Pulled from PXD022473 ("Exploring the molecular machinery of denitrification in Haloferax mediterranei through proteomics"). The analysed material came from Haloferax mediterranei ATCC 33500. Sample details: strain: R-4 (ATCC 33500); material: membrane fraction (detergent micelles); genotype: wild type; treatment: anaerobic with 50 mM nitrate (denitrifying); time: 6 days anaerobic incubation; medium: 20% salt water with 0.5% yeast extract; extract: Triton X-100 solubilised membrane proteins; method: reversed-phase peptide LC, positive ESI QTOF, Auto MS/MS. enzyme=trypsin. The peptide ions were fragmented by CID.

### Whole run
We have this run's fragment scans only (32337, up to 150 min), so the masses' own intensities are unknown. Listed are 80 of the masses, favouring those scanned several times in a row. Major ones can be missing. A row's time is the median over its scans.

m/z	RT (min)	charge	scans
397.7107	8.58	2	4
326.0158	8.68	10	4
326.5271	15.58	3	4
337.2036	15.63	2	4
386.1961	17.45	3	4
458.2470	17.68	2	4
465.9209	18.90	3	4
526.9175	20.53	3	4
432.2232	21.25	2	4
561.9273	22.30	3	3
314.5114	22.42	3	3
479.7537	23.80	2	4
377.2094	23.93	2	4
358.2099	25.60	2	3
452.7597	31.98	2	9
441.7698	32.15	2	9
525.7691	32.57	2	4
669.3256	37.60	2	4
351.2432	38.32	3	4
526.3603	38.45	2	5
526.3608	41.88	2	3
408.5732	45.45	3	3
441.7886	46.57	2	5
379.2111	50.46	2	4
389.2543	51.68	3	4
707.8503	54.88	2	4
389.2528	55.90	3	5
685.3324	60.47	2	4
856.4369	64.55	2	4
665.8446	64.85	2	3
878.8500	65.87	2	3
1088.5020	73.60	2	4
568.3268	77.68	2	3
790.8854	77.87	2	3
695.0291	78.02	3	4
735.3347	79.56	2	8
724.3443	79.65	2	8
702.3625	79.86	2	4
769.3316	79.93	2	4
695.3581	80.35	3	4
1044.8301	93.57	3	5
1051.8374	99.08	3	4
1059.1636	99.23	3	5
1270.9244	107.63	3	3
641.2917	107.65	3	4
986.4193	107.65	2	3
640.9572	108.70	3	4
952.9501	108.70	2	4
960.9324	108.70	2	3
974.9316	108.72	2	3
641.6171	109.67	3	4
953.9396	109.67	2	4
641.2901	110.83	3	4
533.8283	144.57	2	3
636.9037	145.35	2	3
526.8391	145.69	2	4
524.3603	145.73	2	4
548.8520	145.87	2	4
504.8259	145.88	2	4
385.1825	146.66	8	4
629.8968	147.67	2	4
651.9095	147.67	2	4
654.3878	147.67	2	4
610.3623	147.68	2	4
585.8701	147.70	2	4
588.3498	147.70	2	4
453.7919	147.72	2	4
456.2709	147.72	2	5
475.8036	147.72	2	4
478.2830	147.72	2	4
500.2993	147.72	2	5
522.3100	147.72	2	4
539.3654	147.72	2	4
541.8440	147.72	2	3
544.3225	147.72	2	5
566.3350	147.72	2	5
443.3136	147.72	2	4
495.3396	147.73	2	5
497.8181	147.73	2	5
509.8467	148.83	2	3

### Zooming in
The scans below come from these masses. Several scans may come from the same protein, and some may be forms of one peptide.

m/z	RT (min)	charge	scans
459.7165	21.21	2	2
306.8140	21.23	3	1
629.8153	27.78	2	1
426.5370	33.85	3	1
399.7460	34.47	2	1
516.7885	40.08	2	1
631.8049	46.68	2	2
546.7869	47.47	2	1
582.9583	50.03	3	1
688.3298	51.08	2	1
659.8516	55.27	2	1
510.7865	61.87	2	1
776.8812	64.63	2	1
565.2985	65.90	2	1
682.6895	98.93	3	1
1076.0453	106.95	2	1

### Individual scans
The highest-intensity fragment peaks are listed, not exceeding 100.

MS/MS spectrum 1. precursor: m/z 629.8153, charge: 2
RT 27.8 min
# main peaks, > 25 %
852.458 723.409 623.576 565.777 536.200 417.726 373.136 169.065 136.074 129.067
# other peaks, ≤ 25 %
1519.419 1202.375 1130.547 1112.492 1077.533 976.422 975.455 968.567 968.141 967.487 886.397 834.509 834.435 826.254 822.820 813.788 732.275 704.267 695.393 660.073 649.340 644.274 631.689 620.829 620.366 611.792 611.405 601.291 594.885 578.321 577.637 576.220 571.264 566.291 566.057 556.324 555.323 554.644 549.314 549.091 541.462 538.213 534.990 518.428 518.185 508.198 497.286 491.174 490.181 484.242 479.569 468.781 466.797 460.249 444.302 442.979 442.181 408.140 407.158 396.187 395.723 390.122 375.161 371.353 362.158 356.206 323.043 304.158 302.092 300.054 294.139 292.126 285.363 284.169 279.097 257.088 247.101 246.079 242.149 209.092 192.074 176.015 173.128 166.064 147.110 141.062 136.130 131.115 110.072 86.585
Leading candidate: no peptide assigned

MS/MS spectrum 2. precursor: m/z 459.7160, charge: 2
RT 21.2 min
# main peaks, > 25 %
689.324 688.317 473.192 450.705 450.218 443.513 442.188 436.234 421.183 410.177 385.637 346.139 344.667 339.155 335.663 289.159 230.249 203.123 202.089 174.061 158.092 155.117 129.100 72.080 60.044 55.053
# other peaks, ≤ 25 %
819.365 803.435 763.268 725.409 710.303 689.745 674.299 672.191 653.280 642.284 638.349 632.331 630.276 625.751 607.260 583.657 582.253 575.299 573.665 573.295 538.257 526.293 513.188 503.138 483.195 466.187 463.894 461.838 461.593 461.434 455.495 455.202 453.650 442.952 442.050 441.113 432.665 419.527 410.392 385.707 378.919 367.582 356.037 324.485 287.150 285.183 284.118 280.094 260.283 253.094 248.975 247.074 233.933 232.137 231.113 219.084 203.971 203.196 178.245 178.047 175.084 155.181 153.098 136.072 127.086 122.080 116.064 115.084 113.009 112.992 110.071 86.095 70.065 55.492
Leading candidate: VMDHFGGR (99%)
From: Electron transfer flavoprotein (fixC, I3R4M1)
Fragment annotation:
y2 232.14
y3 289.16
y4 436.23
y5 573.30
y5++ 287.15
y6 688.32
y6++ 344.67
y7 819.37
y7++ 410.18
b2 231.11
b3 346.14
b4 483.20
b5 630.28
y1-NH3 158.09
y6-H2O++ 335.66
a2 203.12
parent-H2O++ 450.71
imm. V 72.08
imm. H 110.07

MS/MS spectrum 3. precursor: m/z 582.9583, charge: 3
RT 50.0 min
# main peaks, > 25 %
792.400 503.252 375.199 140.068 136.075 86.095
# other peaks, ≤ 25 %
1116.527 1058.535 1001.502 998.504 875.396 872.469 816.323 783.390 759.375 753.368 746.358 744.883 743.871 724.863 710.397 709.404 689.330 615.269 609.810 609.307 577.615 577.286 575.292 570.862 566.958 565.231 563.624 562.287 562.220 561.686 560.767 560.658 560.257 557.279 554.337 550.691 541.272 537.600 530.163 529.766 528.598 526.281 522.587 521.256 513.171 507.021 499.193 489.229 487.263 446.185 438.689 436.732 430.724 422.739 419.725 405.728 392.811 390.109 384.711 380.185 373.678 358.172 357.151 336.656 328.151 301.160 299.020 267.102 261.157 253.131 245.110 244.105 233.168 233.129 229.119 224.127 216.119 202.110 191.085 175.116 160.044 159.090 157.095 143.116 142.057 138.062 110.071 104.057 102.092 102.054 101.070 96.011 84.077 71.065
Leading candidate: YPSRPSALEGWQAER (99%)
From: Electron transfer flavoprotein (fixC, I3R4M1)
Fragment annotation:
y1 175.12
y3 375.20
y4 503.25
y5 689.33
y6 746.36
y6++ 373.68
y7 875.40
y13++ 743.87
y14++ 792.40
y14+++ 528.60
b5++ 301.16
b7 759.38
b8 872.47
b8++ 436.73
b9 1001.50
b10 1058.54
b10++ 529.77
y3-NH3 358.17
y5-NH3++ 336.66
y14-H2O++ 783.39
b10-NH3++ 521.26
a2 233.13
parent-NH3+++ 577.29
internal GW 244.11
imm. L/I 86.10
imm. Q 101.07
imm. E 102.05
imm. Y 136.08
imm. W 159.09
parent-NH3+++ isotope 577.62

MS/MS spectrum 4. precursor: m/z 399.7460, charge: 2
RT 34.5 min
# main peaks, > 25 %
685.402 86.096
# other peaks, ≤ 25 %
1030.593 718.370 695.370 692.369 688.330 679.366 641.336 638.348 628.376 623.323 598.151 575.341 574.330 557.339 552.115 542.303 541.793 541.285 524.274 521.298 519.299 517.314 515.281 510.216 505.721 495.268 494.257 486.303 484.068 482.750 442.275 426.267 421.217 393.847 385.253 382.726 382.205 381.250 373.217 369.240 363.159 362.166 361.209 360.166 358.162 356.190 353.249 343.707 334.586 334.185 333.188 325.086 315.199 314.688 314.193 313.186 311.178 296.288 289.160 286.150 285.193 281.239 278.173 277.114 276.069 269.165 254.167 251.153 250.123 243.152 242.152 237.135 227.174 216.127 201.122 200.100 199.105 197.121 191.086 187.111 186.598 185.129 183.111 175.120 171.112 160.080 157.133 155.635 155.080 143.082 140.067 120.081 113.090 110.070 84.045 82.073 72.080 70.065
Leading candidate: LGAALPTR (99%)
From: Electron transfer flavoprotein (fixC, I3R4M1)
Fragment annotation:
y1 175.12
y3 373.22
y4 486.30
y5 557.34
y6 628.38
y6++ 314.69
y7 685.40
b2 171.11
b3 242.15
b4 313.19
b5 426.27
y3-NH3 356.19
a4 285.19
internal AA 143.08
internal AL-CO 157.13
internal AL 185.13
internal GAA 200.10
imm. P 70.07
imm. L/I 86.10

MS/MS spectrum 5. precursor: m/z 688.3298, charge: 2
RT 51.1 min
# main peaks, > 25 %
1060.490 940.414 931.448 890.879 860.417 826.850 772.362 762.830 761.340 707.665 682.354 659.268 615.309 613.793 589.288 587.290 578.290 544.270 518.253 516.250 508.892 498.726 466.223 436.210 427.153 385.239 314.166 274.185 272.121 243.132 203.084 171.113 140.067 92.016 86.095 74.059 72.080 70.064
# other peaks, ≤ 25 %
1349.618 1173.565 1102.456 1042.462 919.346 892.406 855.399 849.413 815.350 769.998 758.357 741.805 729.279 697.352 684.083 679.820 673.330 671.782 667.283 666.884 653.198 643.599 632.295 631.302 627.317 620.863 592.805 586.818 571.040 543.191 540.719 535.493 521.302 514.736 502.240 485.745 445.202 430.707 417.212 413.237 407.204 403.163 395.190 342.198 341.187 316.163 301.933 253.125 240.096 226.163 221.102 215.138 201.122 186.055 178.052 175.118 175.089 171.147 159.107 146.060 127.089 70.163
Leading candidate: AMLEAVGDADEVR (99%)
From: Aminopeptidase (ampS, I3R1R8)
Fragment annotation:
y1 175.12
y2 274.19
y4 518.25
y5 589.29
y7 761.34
y8 860.42
y8++ 430.71
y9 931.45
y9++ 466.22
y10 1060.49
y11 1173.57
y11++ 587.29
b2 203.08
b3 316.16
b4 445.20
b5 516.25
b6 615.31
b11 1102.46
y10-H2O 1042.46
y11-H2O++ 578.29
a2 175.09
a4 417.21
parent-NH3++ 679.82
internal VGD 272.12
internal LEA 314.17
internal LEAV 413.24
imm. V 72.08
imm. L/I 86.10

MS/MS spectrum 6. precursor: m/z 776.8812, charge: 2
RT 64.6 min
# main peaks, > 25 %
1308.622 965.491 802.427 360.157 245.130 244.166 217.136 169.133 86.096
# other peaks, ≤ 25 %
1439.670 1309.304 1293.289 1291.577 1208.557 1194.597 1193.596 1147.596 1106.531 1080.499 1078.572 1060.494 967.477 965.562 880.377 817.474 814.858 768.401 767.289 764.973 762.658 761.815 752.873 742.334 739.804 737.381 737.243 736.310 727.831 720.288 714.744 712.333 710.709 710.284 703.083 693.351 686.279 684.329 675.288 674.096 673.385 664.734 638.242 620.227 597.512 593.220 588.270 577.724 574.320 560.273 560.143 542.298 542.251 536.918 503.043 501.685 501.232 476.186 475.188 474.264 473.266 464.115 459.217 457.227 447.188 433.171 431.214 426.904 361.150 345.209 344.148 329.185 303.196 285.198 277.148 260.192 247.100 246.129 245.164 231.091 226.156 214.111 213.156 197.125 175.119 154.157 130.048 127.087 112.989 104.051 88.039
Leading candidate: IMDDIYEVTGATPK (99%)
From: Electron transfer flavoprotein (fixC, I3R4M1)
Fragment annotation:
y2 244.17
y3 345.21
y5 473.27
y6 574.32
y7 673.39
y8 802.43
y9 965.49
y10 1078.57
y11 1193.60
y12 1308.62
y13 1439.67
b2 245.13
b3 360.16
b4 475.19
b5 588.27
b7 880.38
b9 1080.50
b11 1208.56
y2-H2O 226.16
b12-H2O 1291.58
a2 217.14
a4 447.19
a5 560.27
imm. L/I 86.10
imm. D 88.04
imm. M 104.05
y11 isotope 1194.60

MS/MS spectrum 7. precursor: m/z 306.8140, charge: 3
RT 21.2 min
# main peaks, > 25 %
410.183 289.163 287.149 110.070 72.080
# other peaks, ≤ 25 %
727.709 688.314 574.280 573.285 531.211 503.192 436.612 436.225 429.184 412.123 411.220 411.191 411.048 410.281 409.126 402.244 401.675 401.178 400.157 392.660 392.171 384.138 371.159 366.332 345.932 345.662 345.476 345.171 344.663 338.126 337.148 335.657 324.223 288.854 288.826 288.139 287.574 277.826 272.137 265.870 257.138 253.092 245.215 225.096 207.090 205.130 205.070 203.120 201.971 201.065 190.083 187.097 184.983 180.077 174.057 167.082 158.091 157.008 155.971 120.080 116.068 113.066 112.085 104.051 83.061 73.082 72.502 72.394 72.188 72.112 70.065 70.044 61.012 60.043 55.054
The same neutral mass as scan 2, at another charge and at about the same time. Recurring here: scan 2's y3, y4, y5, y5++, y6, y6++ and y7++.
Leading candidate: VMDHFGGR (99%)
From: Electron transfer flavoprotein (fixC, I3R4M1)
Fragment annotation:
y3 289.16
y4 436.23
y5 573.29
y5++ 287.15
y6 688.31
y6++ 344.66
y7++ 410.18
y1-NH3 158.09
y3-NH3 272.14
y6-H2O++ 335.66
y7-H2O++ 401.18
y7-NH3++ 401.68
a2 203.12
internal DH 253.09
imm. V 72.08
imm. M 104.05
imm. H 110.07
imm. F 120.08

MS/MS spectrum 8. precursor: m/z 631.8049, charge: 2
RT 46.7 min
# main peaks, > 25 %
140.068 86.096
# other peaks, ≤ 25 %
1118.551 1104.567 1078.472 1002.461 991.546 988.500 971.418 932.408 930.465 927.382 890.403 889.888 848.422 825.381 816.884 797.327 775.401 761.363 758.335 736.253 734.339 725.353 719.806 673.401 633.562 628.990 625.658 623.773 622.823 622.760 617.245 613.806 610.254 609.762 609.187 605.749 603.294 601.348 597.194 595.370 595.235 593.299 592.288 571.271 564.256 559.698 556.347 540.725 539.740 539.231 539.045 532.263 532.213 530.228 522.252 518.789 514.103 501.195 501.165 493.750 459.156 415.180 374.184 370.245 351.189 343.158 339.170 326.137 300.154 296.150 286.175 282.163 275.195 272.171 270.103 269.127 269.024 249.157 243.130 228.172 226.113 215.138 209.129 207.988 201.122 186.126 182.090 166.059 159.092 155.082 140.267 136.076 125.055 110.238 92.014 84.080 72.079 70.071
Leading candidate: LADDLMAHYGR isolated at M+1 (75%)
From: Electron transfer flavoprotein (fixC, I3R4M1), if the peptide is right
Fragment annotation:
y4 532.26
y5 603.29
y6 734.34
b3 300.15
b4 415.18
imm. L/I 86.10
imm. Y 136.08

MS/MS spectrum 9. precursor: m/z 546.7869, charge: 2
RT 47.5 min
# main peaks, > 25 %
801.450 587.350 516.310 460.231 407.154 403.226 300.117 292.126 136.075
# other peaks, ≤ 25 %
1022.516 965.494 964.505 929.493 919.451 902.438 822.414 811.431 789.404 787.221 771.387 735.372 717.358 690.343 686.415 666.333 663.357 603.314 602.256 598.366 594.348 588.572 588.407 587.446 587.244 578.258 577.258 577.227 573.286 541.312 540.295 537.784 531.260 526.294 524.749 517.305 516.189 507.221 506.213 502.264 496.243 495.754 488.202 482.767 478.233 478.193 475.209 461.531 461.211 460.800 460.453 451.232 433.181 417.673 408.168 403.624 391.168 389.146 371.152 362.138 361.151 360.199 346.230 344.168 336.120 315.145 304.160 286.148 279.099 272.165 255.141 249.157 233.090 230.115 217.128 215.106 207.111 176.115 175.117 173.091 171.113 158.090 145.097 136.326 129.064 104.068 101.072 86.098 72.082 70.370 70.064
Leading candidate: AGYDVAIVER (99%)
From: Electron transfer flavoprotein (fixC, I3R4M1)
Fragment annotation:
y1 175.12
y2 304.16
y3 403.23
y4 516.31
y5 587.35
y6 686.42
y7 801.45
y8 964.51
b2 129.06
b3 292.13
b4 407.15
b5 506.21
b6 577.26
b7 690.34
b8 789.40
y1-NH3 158.09
y2-H2O 286.15
y9-H2O++ 502.26
b4-H2O 389.15
b5-H2O 488.20
b8-H2O 771.39
a2 101.07
parent-H2O++ 537.78
internal VA 171.11
internal GYD 336.12
imm. V 72.08
imm. L/I 86.10
imm. Y 136.08

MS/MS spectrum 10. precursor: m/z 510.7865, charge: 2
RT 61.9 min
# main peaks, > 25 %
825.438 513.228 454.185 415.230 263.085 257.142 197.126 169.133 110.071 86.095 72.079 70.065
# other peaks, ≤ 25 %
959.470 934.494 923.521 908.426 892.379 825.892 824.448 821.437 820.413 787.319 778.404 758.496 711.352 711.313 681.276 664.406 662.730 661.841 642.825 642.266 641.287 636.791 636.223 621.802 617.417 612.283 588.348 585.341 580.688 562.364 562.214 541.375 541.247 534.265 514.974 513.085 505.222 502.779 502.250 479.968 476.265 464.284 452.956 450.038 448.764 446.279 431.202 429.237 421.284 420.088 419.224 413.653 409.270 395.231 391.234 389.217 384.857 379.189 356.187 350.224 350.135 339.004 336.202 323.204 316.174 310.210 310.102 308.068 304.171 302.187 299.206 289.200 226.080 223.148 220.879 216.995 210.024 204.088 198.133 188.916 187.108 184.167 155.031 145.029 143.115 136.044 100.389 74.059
Leading candidate: PVLVVHIDE (50%)
From: Universal stress protein (usp26, I3R3K0), if the peptide is right
Fragment annotation:
y2 263.09
y4 513.23
y6++ 356.19
y7 824.45
y8 923.52
b2 197.13
b3 310.21
b6++ 323.20
b7 758.50
a2 169.13
internal VVH 336.20
imm. P 70.07
imm. V 72.08
imm. L/I 86.10
imm. H 110.07

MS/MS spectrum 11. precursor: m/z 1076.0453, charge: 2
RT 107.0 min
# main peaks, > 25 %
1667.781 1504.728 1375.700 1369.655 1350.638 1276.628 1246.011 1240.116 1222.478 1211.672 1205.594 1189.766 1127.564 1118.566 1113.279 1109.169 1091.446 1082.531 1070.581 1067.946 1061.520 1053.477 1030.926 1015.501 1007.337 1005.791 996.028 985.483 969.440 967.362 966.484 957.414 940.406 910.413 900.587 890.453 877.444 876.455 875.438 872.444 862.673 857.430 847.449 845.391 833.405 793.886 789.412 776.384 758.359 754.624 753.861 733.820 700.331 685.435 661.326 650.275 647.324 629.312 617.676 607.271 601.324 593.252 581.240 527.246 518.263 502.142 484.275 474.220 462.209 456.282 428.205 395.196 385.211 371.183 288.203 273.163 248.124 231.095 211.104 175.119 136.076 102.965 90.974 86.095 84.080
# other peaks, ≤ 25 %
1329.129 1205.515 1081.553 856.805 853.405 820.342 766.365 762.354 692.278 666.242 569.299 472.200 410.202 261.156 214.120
Leading candidate: IGEALYEVASEVTDDASIIR (99%)
From: Aminopeptidase (ampS, I3R1R8)
Fragment annotation:
y1 175.12
y2 288.20
y7 789.41
y8 890.45
y10 1118.57
y11 1205.59
y12 1276.63
y13 1375.70
y14 1504.73
y15 1667.78
b5 484.28
b7 776.38
b8 875.44
y8-H2O 872.44
b7-H2O 758.36
b8-H2O 857.43
b10-H2O 1015.50
a5 456.28
a8 847.45
imm. L/I 86.10
imm. Y 136.08

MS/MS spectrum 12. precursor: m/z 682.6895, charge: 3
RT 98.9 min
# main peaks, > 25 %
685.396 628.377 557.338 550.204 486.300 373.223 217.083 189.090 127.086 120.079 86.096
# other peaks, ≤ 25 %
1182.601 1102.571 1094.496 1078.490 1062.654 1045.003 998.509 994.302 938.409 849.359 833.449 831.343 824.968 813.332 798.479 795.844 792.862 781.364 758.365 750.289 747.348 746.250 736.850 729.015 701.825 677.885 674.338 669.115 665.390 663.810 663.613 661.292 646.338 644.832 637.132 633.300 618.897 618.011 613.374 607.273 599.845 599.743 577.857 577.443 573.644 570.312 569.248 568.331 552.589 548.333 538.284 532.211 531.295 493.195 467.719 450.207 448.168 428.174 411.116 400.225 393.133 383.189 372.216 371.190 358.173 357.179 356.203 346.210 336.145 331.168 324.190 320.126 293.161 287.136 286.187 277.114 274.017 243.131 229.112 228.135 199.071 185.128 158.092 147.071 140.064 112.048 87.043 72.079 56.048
Relative to scan 4, this peptide measures about 1247.57 Da heavier. Shared peaks include that scan's y3, y4, y5, y6 and y7.
Leading candidate: SEFEGAEVIDK[Carbamyl]LGAALPTR (90%)
From: Electron transfer flavoprotein (fixC, I3R4M1)
Fragment annotation:
y3 373.22
y4 486.30
y5 557.34
y6 628.38
y7 685.40
y8 798.48
b2 217.08
b4 493.20
b5 550.20
b7 750.29
b8 849.36
y1-NH3 158.09
y16-NH3++ 833.45
b2-H2O 199.07
b8-H2O 831.34
b14-NH3++ 736.85
a2 189.09
internal AL 185.13
internal DK[Carbamyl] 287.14
imm. V 72.08
imm. L/I 86.10
imm. F 120.08

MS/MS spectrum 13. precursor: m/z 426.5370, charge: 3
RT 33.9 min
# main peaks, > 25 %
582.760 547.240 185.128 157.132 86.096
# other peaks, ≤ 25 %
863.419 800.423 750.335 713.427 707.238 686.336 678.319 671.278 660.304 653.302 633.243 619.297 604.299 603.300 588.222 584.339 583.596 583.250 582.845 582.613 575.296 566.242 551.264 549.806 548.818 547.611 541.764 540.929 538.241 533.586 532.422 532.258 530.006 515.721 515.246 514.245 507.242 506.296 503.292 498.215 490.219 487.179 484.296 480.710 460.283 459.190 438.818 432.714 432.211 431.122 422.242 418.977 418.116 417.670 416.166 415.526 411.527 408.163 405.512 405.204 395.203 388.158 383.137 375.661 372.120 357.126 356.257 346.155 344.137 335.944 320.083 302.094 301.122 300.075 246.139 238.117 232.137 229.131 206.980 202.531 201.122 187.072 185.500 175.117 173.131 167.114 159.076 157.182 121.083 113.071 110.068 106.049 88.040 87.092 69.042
Leading candidate: LADDLM[Oxidation]AHYGR (99%)
From: Electron transfer flavoprotein (fixC, I3R4M1)
Fragment annotation:
y1 175.12
y2 232.14
y3 395.20
y4 532.26
y5 603.30
y6 750.34
y7 863.42
y7++ 432.21
y9++ 547.24
y10++ 582.76
b2 185.13
y6-CH4SO 686.34
a2 157.13
parent-CH4SO+++ 405.20
internal AD-CO 159.08
internal AD 187.07
imm. L/I 86.10
imm. D 88.04

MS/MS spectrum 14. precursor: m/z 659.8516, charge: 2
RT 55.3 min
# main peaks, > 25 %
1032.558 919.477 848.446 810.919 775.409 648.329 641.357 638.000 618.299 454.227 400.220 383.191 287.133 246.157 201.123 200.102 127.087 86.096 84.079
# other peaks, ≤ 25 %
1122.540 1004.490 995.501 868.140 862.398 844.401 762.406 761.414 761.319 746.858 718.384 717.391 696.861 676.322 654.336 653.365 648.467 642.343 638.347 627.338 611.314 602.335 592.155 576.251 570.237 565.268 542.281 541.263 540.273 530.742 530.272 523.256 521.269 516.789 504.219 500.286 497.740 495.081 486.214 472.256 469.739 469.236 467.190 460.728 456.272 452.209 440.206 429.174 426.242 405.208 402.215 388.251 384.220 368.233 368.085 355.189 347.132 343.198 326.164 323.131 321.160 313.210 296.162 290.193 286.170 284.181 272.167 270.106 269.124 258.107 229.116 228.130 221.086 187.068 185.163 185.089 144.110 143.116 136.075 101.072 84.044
Leading candidate: DK[Carbamyl]LASLGSVTER (80%); else [Carbamyl]-DKLASLGSVTER (10%)
Too few site-determining ions to place the modification firmly.
From: Universal stress protein (usp26, I3R3K0)
Fragment annotation (best match):
y3 405.21
y6 648.33
y7 761.41
y8 848.45
y9 919.48
y10 1032.56
y10++ 516.79
y11++ 602.34
b2 287.13
b3 400.22
b2-H2O 269.12
b2-NH3 270.11
b3-NH3 383.19
b4-NH3 454.23
b5-H2O 540.27
b5-NH3 541.26
b6-H2O 653.37
b6-NH3 654.34
imm. E-H2O 84.04
imm. L/I 86.10

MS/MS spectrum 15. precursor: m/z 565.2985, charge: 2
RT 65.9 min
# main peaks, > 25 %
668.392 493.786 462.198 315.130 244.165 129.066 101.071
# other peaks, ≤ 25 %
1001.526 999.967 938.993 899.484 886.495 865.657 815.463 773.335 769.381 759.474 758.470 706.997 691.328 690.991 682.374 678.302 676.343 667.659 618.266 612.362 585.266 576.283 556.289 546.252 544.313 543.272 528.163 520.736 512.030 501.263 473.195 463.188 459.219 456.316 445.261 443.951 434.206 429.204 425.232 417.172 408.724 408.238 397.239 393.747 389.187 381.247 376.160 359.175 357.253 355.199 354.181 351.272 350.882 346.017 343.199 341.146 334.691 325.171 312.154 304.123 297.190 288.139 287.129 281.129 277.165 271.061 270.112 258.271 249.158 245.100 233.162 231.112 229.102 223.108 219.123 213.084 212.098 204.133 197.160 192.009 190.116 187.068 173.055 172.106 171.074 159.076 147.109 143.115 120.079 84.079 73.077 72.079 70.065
Leading candidate: GADAFPDVIPK (99%)
From: Electron transfer flavoprotein (fixC, I3R4M1)
Fragment annotation:
y2 244.17
y3 357.25
y4 456.32
y6 668.39
y7 815.46
y7++ 408.24
y8 886.50
y9 1001.53
y9++ 501.26
b2 129.07
b4 315.13
b5 462.20
b8 773.34
y5-H2O++ 277.17
a2 101.07
parent-H2O++ 556.29
internal PD 213.08
internal PDV 312.15
internal FPDV 459.22
imm. P 70.07
imm. V 72.08
imm. F 120.08

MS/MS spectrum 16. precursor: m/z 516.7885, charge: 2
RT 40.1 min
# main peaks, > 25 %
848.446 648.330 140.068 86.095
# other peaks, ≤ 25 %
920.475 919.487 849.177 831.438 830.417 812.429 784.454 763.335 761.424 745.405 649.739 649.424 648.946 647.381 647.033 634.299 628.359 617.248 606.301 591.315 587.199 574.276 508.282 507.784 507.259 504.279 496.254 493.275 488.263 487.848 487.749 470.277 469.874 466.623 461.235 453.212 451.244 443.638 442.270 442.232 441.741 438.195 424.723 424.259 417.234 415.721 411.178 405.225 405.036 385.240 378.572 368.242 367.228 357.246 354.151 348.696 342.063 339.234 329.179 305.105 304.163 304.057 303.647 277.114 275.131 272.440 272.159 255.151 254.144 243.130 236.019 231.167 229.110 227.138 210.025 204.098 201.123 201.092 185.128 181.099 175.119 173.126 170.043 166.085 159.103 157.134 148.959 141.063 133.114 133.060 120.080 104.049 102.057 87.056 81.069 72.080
Leading candidate: LASLGSVTER (99%)
From: Universal stress protein (usp26, I3R3K0)
Fragment annotation:
y1 175.12
y2 304.16
y4 504.28
y5 591.32
y6 648.33
y7 761.42
y8 848.45
y8++ 424.72
y9 919.49
b2 185.13
b3 272.16
b4 385.24
b5 442.27
b7 628.36
y5-NH3 574.28
y8-H2O++ 415.72
y9-H2O++ 451.24
b4-H2O 367.23
b5-H2O 424.26
a2 157.13
parent-H2O++ 507.78
parent-NH3++ 508.28
internal ASLG 329.18
imm. V 72.08
imm. L/I 86.10

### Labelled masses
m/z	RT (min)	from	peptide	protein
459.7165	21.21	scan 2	VMDHFGGR	fixC
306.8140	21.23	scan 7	VMDHFGGR	fixC
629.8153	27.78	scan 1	unlabelled	-
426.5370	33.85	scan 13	LADDLM[Oxidation]AHYGR	fixC
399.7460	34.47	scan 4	LGAALPTR	fixC
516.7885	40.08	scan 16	LASLGSVTER	usp26
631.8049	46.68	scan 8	LADDLMAHYGR isolated at M+1 (uncertain)	fixC, if the peptide is right
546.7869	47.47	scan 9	AGYDVAIVER	fixC
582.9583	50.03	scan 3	YPSRPSALEGWQAER	fixC
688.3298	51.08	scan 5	AMLEAVGDADEVR	ampS
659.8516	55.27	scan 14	DK[Carbamyl]LASLGSVTER (site uncertain)	usp26
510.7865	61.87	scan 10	PVLVVHIDE (uncertain)	usp26, if the peptide is right
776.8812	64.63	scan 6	IMDDIYEVTGATPK	fixC
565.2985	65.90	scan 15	GADAFPDVIPK	fixC
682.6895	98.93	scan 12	SEFEGAEVIDK[Carbamyl]LGAALPTR	fixC
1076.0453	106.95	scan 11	IGEALYEVASEVTDDASIIR	ampS

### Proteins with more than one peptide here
- Scans 2, 3, 4, 6, 7, 9, 12, 13 and 15: 8 peptides of Electron transfer flavoprotein (fixC, I3R4M1). These scans cover residues 27-36, 53-63, 255-273, 337-344, 414-439 and 442-455 of its 456 residues. Scan 8 may belong here too.
- Scans 5 and 11: 2 peptides of Aminopeptidase (ampS, I3R1R8). These scans cover residues 39-58 and 135-147 of its 319 residues.
- Scans 14 and 16: 2 peptides of Universal stress protein (usp26, I3R3K0). These scans cover residues 115-126 of its 142 residues. Scan 10 may belong here too.